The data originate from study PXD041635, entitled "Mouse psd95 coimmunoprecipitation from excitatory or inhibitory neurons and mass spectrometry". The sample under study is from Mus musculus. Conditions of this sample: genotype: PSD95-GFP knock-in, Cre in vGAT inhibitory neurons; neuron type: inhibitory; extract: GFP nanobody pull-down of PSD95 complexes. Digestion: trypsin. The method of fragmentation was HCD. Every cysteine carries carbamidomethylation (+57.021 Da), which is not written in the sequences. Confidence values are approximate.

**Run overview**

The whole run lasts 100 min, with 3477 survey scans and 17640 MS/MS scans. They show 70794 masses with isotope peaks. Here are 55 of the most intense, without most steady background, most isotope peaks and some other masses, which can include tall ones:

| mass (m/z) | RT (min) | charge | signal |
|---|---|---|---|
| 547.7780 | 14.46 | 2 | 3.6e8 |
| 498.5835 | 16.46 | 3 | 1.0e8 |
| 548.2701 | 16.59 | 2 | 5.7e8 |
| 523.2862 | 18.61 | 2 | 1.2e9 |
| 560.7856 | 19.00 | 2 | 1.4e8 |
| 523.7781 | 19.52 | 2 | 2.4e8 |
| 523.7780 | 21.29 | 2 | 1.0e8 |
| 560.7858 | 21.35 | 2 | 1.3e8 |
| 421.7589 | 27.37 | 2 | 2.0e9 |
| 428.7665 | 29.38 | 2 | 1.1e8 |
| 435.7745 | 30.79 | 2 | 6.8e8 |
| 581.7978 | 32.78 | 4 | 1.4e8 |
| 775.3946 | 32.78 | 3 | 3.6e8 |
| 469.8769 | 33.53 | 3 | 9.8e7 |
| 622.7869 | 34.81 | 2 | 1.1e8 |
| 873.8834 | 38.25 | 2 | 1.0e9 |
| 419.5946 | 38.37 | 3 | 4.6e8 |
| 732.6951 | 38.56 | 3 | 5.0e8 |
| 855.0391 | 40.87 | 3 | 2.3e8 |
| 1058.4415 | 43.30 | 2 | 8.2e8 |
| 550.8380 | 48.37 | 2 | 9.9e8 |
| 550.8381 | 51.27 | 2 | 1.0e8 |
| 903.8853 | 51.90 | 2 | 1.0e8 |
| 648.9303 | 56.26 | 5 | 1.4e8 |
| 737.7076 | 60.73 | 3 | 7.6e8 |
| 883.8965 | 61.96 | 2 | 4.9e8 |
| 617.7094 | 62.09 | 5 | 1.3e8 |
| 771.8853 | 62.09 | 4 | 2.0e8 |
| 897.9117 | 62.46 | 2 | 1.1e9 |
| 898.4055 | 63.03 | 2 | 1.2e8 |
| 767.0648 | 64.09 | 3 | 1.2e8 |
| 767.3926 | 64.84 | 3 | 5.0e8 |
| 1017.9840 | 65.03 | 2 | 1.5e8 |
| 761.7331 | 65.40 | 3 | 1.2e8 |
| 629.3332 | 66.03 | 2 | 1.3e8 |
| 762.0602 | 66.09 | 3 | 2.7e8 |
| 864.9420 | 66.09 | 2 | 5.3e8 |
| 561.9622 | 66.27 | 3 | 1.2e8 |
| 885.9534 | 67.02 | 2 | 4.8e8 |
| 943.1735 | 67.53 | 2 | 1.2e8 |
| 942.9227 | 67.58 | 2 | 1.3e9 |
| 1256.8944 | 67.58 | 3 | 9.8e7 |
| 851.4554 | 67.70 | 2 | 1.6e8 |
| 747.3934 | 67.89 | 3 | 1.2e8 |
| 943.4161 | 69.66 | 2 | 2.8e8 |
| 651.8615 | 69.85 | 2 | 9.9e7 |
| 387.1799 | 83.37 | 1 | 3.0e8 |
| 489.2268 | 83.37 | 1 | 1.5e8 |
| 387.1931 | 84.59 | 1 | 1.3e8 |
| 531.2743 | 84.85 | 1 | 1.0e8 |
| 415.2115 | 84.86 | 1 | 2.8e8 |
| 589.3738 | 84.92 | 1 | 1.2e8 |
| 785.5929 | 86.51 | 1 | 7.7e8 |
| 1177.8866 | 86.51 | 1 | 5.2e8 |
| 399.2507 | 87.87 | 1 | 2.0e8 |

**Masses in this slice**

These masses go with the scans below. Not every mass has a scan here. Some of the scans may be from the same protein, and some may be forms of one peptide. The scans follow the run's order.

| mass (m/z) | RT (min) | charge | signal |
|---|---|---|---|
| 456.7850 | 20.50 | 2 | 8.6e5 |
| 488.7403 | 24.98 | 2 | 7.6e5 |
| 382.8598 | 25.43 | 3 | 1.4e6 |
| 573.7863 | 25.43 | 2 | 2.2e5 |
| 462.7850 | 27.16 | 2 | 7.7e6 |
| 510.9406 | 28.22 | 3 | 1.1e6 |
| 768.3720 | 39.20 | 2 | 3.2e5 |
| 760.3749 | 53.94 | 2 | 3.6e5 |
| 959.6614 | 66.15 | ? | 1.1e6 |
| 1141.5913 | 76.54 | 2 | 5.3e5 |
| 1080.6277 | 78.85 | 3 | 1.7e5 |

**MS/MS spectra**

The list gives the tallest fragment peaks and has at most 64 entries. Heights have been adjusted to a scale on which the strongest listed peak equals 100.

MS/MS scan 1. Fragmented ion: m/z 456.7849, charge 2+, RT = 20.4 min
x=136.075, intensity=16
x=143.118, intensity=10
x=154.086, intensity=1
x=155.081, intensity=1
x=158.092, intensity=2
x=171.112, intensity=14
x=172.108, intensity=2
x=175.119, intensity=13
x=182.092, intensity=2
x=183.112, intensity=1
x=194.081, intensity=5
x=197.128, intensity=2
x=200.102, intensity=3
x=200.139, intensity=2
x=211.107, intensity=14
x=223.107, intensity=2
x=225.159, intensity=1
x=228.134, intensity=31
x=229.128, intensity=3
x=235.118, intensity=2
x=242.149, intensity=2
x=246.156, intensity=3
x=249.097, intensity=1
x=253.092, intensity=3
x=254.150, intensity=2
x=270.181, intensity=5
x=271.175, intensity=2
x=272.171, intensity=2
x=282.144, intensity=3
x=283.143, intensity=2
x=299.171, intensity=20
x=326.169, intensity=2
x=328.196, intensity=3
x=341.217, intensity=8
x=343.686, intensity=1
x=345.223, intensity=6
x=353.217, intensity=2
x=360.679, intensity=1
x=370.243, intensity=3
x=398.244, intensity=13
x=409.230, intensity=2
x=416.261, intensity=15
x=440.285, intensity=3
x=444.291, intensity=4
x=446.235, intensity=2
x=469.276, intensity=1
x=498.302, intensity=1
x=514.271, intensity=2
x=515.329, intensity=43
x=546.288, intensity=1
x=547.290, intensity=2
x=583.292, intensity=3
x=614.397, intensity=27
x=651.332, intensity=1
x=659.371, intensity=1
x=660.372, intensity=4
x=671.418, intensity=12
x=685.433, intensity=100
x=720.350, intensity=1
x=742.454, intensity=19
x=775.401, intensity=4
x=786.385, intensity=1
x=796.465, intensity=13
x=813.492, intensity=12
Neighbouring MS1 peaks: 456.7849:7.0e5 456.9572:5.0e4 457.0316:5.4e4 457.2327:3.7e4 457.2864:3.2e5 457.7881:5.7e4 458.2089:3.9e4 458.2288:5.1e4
Rank 1: VQAVVAVAR - favoured, 80% or VAAGVAVVAR - outside chance, 10%
Matched peaks (first sequence): 685.433 is y(7), 515.329 is y(5), 228.134 is b(2), 614.397 is y(6), 299.171 is b(3), 416.261 is y(4), 171.112 is internal AV, 211.107 is b(2)-17, 796.465 is y(8)-17, 175.119 is y(1), 813.492 is y(8), 143.118 is internal AV-28, 341.217 is internal AVVA, 345.223 is y(3), 270.181 is internal AVV, 229.128 is y(2)-17, 246.156 is y(2), 200.102 is internal QA, 282.144 is b(3)-17, 328.196 is y(3)-17, 200.139 is a(2), 158.092 is y(1)-17, 271.175 is a(3), 242.149 is internal AVA, 172.108 is internal QA-28, 498.302 is y(5)-17

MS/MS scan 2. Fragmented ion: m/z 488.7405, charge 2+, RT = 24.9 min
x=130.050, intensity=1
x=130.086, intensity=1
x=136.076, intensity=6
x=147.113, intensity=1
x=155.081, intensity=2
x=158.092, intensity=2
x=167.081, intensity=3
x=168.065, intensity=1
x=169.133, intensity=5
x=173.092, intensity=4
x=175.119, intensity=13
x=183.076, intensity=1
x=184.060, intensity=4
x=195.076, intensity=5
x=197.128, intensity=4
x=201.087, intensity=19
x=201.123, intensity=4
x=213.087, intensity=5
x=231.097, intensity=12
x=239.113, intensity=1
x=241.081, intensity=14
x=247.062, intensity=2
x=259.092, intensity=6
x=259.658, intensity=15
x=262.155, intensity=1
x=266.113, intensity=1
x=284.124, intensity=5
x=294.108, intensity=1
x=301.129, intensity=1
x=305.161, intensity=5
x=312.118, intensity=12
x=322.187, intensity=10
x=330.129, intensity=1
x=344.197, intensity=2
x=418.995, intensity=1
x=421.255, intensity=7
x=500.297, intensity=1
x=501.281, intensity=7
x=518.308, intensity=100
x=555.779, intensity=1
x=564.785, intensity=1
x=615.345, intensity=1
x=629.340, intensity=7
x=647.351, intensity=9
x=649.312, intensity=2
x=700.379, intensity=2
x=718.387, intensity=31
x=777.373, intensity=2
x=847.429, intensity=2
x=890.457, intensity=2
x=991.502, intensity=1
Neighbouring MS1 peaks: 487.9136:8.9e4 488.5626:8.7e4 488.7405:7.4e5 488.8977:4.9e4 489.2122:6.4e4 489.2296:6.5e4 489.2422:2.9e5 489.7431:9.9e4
Rank 1: EEAEPVFR - secure, 99%
From: Glutamate receptor ionotropic, NMDA 2D (Grin2d, Q03391)
Matched peaks: 518.308 is y(4), 718.387 is y(6), 201.087 is internal EA, 259.658 is y(4)^2, 241.081 is b(2)-18, 175.119 is y(1), 231.097 is a(2), 312.118 is b(3)-18, 322.187 is y(2), 647.351 is y(5), 501.281 is y(4)-17, 421.255 is y(3), 629.340 is y(5)-18, 259.092 is b(2), 305.161 is y(2)-17, 169.133 is internal PV-28, 197.128 is internal PV, 173.092 is internal EA-28, 700.379 is y(6)-18, 344.197 is internal PVF, 847.429 is y(7), 158.092 is y(1)-17, 330.129 is b(3), 500.297 is y(4)-18, 183.076 is internal EA-18

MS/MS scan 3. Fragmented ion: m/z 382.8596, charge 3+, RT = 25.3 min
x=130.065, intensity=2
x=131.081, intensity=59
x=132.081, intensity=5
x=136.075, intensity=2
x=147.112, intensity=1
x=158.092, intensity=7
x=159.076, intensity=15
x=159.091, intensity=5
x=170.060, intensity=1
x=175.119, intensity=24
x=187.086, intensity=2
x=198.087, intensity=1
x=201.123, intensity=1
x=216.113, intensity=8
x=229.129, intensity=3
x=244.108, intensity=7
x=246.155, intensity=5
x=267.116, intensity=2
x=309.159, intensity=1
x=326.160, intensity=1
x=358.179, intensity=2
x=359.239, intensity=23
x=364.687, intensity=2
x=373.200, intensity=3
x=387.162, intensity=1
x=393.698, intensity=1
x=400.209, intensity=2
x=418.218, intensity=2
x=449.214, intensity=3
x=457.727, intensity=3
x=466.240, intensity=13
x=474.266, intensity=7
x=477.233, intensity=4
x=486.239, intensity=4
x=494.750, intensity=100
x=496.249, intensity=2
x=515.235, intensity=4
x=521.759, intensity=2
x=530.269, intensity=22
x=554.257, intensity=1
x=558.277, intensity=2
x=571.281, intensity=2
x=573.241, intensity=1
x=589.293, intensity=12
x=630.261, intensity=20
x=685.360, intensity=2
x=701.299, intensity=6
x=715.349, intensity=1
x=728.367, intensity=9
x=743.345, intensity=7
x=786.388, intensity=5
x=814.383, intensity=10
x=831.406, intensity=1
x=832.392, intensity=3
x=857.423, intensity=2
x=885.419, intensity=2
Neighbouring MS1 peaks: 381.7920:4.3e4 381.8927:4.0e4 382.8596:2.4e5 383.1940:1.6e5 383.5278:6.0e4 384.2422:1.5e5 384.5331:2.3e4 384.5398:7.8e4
Rank 1: SAGWRDDLAR - secure, 99%
From: Glutamate receptor ionotropic, NMDA 2D (Grin2d, Q03391)
Matched peaks: 494.750 is y(8)^2, 131.081 is a(2), 175.119 is y(1), 359.239 is y(3), 530.269 is y(9)^2, 159.076 is b(2), 466.240 is y(7)^2, 589.293 is y(5), 728.367 is y(6)-17, 216.113 is internal GW-28, 474.266 is y(4), 244.108 is internal GW, 158.092 is y(1)-17, 159.091 is imm. W, 246.155 is y(2), 486.239 is y(8)-17^2, 515.235 is internal GWRD, 373.200 is y(6)^2, 229.129 is y(2)-17, 457.727 is y(7)-17^2, 400.209 is internal GWR, 558.277 is b(5), 571.281 is y(5)-18, 364.687 is y(6)-17^2, 521.759 is y(9)-17^2, 198.087 is b(3)-18, 573.241 is internal WRDD, 387.162 is internal RDD

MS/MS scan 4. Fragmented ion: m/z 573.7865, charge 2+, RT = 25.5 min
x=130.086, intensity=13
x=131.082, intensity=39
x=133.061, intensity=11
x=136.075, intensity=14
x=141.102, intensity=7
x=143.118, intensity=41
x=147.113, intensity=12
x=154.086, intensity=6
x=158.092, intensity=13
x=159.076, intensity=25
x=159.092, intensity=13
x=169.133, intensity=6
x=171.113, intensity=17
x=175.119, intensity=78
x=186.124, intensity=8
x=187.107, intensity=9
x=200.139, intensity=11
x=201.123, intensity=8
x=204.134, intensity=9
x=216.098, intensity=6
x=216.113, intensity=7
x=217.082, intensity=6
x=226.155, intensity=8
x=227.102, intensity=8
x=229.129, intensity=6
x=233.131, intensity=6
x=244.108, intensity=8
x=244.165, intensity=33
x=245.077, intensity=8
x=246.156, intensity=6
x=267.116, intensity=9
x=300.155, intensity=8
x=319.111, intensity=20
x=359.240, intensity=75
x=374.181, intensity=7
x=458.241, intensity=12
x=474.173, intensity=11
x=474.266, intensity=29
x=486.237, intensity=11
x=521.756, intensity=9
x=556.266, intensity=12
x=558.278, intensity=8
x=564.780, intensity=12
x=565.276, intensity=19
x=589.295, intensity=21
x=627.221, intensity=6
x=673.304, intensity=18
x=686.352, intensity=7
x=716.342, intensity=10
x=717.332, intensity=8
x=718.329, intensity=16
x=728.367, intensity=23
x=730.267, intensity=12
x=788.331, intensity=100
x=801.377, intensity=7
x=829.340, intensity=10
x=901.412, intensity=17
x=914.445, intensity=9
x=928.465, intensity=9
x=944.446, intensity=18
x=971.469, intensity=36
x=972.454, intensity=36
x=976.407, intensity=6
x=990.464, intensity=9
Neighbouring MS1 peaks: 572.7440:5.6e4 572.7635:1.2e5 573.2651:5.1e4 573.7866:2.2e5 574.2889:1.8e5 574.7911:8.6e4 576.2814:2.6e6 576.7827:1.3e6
The same neutral mass as scan 3, at another charge and at about the same time. The peaks in common include scan 3's b(2), b(5), y(1), y(2), y(3), y(4) and y(5).
Rank 1: SAGWRDDLAR - secure, 99%
From: Glutamate receptor ionotropic, NMDA 2D (Grin2d, Q03391)
Matched peaks: 788.331 is b(7), 175.119 is y(1), 359.240 is y(3), 131.082 is a(2), 972.454 is b(9), 971.469 is y(8)-17, 474.266 is y(4), 159.076 is b(2), 728.367 is y(6)-17, 589.295 is y(5), 565.276 is p-17^2, 673.304 is b(6), 901.412 is b(8), 159.092 is imm. W, 158.092 is y(1)-17, 564.780 is p-18^2, 486.237 is y(8)-17^2, 914.445 is y(7)-17, 521.756 is y(9)-17^2, 558.278 is b(5), 300.155 is internal DLA, 244.108 is internal GW, 216.113 is internal GW-28, 229.129 is y(2)-17, 246.156 is y(2), 216.098 is b(3)

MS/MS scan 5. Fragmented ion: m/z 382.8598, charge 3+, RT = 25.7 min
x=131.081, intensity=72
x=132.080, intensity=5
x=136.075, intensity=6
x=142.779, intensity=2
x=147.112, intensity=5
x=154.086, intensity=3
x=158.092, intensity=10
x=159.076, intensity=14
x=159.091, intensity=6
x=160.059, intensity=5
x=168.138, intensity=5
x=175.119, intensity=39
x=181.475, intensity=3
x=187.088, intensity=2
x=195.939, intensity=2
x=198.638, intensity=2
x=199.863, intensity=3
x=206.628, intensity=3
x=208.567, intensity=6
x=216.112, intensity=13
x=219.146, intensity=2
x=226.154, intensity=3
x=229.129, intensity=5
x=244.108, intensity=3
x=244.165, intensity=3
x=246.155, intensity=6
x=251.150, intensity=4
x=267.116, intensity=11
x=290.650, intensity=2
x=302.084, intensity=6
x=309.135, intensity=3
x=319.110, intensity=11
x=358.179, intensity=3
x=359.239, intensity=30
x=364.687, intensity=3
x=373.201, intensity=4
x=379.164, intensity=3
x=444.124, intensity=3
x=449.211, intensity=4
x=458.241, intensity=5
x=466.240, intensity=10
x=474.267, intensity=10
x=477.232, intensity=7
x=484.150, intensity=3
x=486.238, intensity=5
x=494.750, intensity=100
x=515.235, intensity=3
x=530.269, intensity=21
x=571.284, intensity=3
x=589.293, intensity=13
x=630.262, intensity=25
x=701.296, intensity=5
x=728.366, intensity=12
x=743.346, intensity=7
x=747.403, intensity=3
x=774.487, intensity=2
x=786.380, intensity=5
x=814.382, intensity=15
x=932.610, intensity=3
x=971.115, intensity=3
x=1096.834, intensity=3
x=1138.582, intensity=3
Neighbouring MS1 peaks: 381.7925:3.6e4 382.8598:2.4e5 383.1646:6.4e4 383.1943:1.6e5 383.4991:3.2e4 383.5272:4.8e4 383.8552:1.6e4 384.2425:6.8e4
The same precursor as scan 3 and at about the same time. Shared peaks include scan 3's y(2), y(3), y(4), y(5), y(6)^2, y(7)^2, y(8)^2 and y(9)^2.
Rank 1: SAGWRDDLAR - secure, 99%
From: Glutamate receptor ionotropic, NMDA 2D (Grin2d, Q03391)
Matched peaks: 494.750 is y(8)^2, 131.081 is a(2), 175.119 is y(1), 359.239 is y(3), 530.269 is y(9)^2, 159.076 is b(2), 589.293 is y(5), 216.112 is internal GW-28, 728.366 is y(6)-17, 158.092 is y(1)-17, 474.267 is y(4), 466.240 is y(7)^2, 246.155 is y(2), 159.091 is imm. W, 229.129 is y(2)-17, 486.238 is y(8)-17^2, 373.201 is y(6)^2, 244.108 is internal GW, 364.687 is y(6)-17^2, 515.235 is internal GWRD, 571.284 is y(5)-18

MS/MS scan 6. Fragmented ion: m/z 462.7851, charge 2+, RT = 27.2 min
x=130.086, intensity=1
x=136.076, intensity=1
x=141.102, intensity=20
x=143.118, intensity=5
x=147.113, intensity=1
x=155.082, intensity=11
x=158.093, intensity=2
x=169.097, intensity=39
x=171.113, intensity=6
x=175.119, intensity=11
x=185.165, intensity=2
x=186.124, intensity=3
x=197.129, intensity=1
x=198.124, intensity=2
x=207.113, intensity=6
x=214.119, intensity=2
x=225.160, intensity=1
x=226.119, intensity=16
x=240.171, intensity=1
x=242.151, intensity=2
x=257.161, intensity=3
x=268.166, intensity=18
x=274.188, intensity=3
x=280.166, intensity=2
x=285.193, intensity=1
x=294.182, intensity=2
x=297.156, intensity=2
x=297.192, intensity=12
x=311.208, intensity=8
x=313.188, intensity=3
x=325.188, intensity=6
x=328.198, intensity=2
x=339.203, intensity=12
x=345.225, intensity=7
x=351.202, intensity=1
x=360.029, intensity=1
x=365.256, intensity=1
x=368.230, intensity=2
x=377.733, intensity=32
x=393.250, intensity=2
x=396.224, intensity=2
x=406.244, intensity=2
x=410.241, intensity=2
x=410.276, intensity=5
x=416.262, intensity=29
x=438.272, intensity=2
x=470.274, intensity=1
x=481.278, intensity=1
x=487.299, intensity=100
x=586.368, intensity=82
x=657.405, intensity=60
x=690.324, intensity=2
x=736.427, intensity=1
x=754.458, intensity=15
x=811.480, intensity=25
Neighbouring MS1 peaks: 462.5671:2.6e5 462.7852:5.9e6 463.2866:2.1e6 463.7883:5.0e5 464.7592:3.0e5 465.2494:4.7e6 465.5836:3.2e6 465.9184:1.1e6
Rank 1: LGPAVAAAVR - secure, 99%
From: Glutamate receptor ionotropic, NMDA 2D (Grin2d, Q03391)
Matched peaks: 487.299 is y(5), 586.368 is y(6), 657.405 is y(7), 169.097 is internal PA, 377.733 is y(8)^2, 416.262 is y(4), 811.480 is y(9), 141.102 is internal PA-28, 268.166 is b(3), 226.119 is internal GPA, 754.458 is y(8), 339.203 is b(4), 175.119 is y(1), 155.082 is internal GP, 311.208 is a(4), 345.225 is y(3), 171.113 is b(2), 325.188 is internal GPAV, 143.118 is a(2), 410.276 is a(5), 257.161 is y(2)-17, 313.188 is internal AVAA, 274.188 is y(2), 438.272 is b(5), 328.198 is y(3)-17, 406.244 is y(9)^2, 410.241 is internal PAVAA, 158.093 is y(1)-17, 242.151 is internal AVA, 214.119 is internal AAA, 240.171 is a(3), 470.274 is y(5)-17, 481.278 is internal PAVAAA

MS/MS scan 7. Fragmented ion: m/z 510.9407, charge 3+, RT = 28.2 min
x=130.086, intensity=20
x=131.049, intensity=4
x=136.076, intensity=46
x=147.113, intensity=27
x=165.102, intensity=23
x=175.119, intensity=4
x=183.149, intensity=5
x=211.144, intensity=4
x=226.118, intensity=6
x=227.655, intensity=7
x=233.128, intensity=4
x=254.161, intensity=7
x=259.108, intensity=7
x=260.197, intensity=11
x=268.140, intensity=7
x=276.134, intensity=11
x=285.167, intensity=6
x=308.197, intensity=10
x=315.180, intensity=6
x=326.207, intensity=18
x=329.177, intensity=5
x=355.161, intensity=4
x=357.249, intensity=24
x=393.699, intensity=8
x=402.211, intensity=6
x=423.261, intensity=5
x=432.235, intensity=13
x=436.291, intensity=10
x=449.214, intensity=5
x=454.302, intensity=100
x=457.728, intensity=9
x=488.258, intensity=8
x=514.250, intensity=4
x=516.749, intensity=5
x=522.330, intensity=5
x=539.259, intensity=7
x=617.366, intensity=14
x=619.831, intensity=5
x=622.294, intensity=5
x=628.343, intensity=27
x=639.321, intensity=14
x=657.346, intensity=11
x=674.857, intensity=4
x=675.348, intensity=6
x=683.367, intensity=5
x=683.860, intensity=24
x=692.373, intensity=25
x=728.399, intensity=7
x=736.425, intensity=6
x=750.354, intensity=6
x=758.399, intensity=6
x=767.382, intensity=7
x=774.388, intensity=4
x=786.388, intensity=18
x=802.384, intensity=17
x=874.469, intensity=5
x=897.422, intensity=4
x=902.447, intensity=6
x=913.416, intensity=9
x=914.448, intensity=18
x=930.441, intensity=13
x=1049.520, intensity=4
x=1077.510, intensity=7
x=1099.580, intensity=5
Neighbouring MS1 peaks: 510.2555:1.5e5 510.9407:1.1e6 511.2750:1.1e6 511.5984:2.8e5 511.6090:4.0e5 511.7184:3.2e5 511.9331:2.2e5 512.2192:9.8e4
Rank 1: FQRPQEQYPPLK - secure, 99%
From: Glutamate receptor ionotropic, NMDA 2D (Grin2d, Q03391)
Matched peaks: 454.302 is y(4), 136.076 is imm. Y, 628.343 is y(10)^2, 147.113 is y(1), 692.373 is y(11)^2, 357.249 is y(3), 130.086 is y(1)-17, 786.388 is b(6), 914.448 is b(7), 617.366 is y(5), 432.235 is b(3), 657.346 is b(5), 276.134 is b(2), 260.197 is y(2), 436.291 is y(4)-18, 308.197 is internal PPL, 457.728 is b(7)^2, 393.699 is b(6)^2, 254.161 is internal RP, 227.655 is y(4)^2, 1077.510 is b(8), 728.399 is y(6)-17, 259.108 is b(2)-17, 539.259 is b(8)^2, 758.399 is a(6), 285.167 is internal QR, 226.118 is internal PQ, 1099.580 is y(9), 874.469 is y(7), 329.177 is b(5)^2, 619.831 is y(10)-17^2, 683.367 is y(11)-18^2, 183.149 is internal PL-28, 449.214 is b(7)-17^2, 897.422 is b(7)-17, 211.144 is internal PL, 355.161 is internal PQE, 1049.520 is a(8)

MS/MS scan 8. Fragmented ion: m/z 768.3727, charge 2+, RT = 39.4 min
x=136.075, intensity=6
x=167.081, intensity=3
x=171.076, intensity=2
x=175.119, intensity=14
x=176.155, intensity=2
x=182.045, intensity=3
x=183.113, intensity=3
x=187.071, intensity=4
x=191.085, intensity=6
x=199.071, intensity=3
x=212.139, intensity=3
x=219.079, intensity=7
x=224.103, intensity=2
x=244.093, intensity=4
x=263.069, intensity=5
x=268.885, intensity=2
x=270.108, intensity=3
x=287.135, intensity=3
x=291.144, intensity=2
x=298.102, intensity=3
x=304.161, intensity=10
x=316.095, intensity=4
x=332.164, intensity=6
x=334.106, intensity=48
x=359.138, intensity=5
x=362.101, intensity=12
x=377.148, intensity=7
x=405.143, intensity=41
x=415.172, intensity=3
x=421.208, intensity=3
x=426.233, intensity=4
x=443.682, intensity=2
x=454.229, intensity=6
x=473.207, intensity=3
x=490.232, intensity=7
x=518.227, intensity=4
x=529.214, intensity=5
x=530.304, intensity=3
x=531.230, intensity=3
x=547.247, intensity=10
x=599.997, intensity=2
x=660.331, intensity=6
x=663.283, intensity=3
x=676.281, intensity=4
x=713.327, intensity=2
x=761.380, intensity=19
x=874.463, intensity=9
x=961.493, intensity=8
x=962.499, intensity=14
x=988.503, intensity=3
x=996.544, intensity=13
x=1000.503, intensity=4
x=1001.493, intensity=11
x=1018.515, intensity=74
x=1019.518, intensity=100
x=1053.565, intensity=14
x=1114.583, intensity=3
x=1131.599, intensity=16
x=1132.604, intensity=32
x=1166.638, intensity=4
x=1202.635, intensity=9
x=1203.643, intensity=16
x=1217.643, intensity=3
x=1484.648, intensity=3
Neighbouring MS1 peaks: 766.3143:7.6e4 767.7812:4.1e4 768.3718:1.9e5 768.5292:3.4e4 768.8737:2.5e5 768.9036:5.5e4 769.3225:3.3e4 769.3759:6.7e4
Rank 1: ADM(ox)AIGSLTINEER - secure, 99%
From: Glutamate receptor ionotropic, NMDA 2D (Grin2d, Q03391) (or a close relative)
Matched peaks: 1018.515 is y(9), 334.106 is b(3), 405.143 is b(4), 761.380 is y(6), 1131.599 is y(10), 175.119 is y(1), 1001.493 is y(9)-17, 547.247 is y(4), 304.161 is y(2), 874.463 is y(7), 1202.635 is y(11), 961.493 is y(8), 377.148 is a(4), 219.079 is internal M(ox)A, 490.232 is a(5), 332.164 is internal M(ox)AI, 191.085 is internal M(ox)A-28, 660.331 is y(5), 454.229 is b(5)-64, 263.069 is internal DM(ox), 187.071 is b(2), 518.227 is b(5), 316.095 is b(3)-18, 244.093 is internal NE, 1000.503 is y(9)-18, 287.135 is y(2)-17, 270.108 is b(3)-64

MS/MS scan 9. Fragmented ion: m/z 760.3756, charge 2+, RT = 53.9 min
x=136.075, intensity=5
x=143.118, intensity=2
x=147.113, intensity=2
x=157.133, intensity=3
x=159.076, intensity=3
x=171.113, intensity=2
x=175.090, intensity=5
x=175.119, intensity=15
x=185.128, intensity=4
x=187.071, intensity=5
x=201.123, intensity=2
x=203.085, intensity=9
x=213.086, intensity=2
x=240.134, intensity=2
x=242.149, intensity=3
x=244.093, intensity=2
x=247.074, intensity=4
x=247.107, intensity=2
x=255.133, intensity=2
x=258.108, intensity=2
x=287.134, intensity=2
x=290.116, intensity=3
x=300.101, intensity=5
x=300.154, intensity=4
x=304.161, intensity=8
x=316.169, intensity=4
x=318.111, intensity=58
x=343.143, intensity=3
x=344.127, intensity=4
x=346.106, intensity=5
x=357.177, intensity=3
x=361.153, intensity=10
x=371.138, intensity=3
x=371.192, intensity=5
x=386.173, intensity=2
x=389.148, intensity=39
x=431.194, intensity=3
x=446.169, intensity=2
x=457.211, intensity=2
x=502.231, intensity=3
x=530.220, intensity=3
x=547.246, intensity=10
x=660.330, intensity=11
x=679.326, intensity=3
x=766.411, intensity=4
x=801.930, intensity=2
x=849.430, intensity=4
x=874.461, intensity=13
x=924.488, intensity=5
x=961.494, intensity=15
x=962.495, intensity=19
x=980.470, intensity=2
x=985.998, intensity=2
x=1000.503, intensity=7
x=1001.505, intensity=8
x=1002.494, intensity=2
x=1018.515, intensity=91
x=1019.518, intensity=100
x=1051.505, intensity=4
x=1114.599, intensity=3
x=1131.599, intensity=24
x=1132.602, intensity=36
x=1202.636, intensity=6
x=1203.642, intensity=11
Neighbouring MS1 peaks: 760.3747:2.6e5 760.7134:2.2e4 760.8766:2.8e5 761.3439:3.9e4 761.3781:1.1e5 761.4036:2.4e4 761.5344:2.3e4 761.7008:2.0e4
Relative to scan 8, this peptide measures about 15.99 Da lighter. Recurring here: scan 8's y(2), y(4), y(5), y(7), y(8), y(9), y(10) and y(11). Shifted by that mass: scan 8's b(3) to 318.111, b(4) to 389.148, b(5) to 502.231.
Rank 1: ADMAIGSLTINEER - secure, 99%
From: Glutamate receptor ionotropic, NMDA 2D (Grin2d, Q03391) (or a close relative)
Matched peaks: 1019.518 is y(9) isotope, 1018.515 is y(9), 318.111 is b(3), 389.148 is b(4), 1131.599 is y(10), 175.119 is y(1), 961.494 is y(8), 874.461 is y(7), 660.330 is y(5), 547.246 is y(4), 361.153 is a(4), 203.085 is internal MA, 1001.505 is y(9)-18 isotope, 304.161 is y(2), 1000.503 is y(9)-18, 1202.636 is y(11), 187.071 is b(2), 300.101 is b(3)-18, 175.090 is internal MA-28, 185.128 is internal AI, 247.074 is internal DM, 316.169 is internal MAI, 357.177 is internal INE, 157.133 is internal AI-28, 159.076 is a(2), 502.231 is b(5), 530.220 is y(4)-17, 290.116 is a(3), 242.149 is internal AIG, 371.138 is b(4)-18, 431.194 is internal DMAI, 143.118 is internal IG-28, 287.134 is y(2)-17, 244.093 is internal NE, 201.123 is internal SL, 171.113 is internal IG

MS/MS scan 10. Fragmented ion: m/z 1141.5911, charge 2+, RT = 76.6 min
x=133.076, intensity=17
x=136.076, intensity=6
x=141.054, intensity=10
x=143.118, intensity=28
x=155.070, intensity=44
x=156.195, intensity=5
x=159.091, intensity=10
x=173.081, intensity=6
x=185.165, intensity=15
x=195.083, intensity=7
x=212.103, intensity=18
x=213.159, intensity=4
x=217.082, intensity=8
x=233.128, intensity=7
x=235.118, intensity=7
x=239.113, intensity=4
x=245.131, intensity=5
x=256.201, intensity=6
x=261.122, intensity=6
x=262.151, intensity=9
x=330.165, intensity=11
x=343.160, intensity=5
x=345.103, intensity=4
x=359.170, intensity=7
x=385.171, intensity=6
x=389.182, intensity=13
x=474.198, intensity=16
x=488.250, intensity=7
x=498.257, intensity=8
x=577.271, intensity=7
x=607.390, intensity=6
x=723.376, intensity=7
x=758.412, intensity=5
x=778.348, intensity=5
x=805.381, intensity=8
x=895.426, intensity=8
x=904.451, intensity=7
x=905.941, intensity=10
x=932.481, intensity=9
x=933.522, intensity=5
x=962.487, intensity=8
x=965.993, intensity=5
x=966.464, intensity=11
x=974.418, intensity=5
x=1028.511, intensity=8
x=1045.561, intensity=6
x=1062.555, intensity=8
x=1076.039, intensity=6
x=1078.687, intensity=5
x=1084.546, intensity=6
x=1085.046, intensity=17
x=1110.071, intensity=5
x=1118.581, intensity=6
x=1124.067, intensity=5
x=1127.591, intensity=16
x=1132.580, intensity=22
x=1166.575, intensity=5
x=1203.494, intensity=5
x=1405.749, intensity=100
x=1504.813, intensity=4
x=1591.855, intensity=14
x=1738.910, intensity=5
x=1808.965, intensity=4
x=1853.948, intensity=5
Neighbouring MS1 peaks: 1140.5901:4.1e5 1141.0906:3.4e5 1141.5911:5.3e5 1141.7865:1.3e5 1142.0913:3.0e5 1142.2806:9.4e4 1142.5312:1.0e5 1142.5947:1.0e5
Rank 1: SEIVDFSVPFVETGISVMVAR - probable, 90%
From: Glutamate receptor ionotropic, NMDA 2D (Grin2d, Q03391)
Matched peaks: 1405.749 is y(13), 1132.580 is p-18^2, 1591.855 is y(15), 330.165 is b(3), 217.082 is b(2), 1062.555 is y(10), 1853.948 is y(17), 758.412 is y(7)-17, 778.348 is b(7), 933.522 is y(9), 1738.910 is y(16), 1504.813 is y(14)

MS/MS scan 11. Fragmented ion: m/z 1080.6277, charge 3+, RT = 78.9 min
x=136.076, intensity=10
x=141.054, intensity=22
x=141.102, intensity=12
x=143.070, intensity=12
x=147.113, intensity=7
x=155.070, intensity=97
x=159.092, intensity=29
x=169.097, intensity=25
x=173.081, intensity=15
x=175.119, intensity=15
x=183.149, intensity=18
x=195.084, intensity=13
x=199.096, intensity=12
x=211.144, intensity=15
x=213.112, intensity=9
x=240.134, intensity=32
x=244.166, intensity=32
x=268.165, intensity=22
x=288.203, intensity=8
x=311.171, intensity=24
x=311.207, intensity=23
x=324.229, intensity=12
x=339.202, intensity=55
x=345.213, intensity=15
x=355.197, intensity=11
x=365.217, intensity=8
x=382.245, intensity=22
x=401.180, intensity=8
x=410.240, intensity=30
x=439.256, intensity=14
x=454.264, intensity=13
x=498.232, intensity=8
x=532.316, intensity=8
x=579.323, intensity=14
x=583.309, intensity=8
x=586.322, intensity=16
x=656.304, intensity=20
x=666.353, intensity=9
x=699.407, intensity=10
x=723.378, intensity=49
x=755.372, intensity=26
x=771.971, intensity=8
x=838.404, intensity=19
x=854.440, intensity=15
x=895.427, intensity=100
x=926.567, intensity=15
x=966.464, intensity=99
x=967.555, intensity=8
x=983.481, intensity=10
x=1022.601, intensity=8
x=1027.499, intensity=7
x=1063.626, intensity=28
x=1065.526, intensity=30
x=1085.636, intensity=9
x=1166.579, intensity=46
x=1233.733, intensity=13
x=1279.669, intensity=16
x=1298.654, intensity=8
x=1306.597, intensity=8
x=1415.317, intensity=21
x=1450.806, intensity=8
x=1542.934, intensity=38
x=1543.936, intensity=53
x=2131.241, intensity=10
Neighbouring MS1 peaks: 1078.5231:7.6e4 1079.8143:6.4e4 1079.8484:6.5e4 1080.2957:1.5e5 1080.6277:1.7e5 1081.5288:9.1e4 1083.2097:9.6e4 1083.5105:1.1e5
Rank 1: APAVAPILDFLSAQTSLPIVAVHGGAALVLTPK picked at isotope +2 - probable, 85% or APAVAPILDFLSAQ(deam)TSLPIVAVHGGAALVLTPK picked at isotope +1 - outside chance, 5%
From: Glutamate receptor ionotropic, NMDA 2D (Grin2d, Q03391)
Matched peaks (first sequence): 339.202 is b(4), 1543.936 is y(16) isotope, 1542.934 is y(16), 244.166 is y(2), 240.134 is b(3), 410.240 is b(5), 1063.626 is y(11), 169.097 is b(2), 311.207 is a(4), 268.165 is internal PAV, 382.245 is a(5), 586.322 is internal PILDF, 345.213 is y(3), 926.567 is y(10), 439.256 is internal PILD, 1233.733 is y(13), 324.229 is internal PIL, 141.102 is a(2), 699.407 is internal PILDFL, 771.971 is y(16)^2, 532.316 is y(11)^2, 147.113 is y(1)

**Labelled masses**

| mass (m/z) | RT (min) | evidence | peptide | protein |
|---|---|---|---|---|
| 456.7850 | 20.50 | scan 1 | VQAVVAVAR (uncertain) | - |
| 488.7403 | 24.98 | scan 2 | EEAEPVFR | Grin2d |
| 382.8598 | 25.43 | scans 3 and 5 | SAGWRDDLAR | Grin2d |
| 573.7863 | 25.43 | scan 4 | SAGWRDDLAR | Grin2d |
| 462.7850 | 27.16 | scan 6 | LGPAVAAAVR | Grin2d |
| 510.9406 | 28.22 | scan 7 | FQRPQEQYPPLK | Grin2d |
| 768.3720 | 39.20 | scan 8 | ADM(ox)AIGSLTINEER | Grin2d (or a close relative) |
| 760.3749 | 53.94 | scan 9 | ADMAIGSLTINEER | Grin2d (or a close relative) |
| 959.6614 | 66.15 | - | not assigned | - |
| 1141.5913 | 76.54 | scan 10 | SEIVDFSVPFVETGISVMVAR | Grin2d |
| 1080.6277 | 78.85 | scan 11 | APAVAPILDFLSAQTSLPIVAVHGGAALVLTPK picked at isotope +2 | Grin2d |

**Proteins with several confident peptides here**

- Scans 2, 3, 4, 5, 6, 7, 8, 9, 10 and 11: 7 peptides of Glutamate receptor ionotropic, NMDA 2D (Grin2d, Q03391). These scans cover residues 66-75, 120-152, 248-255, 306-315, 530-564 and 695-706 of its 1323 residues. 1 of the peptides could also come from a close relative.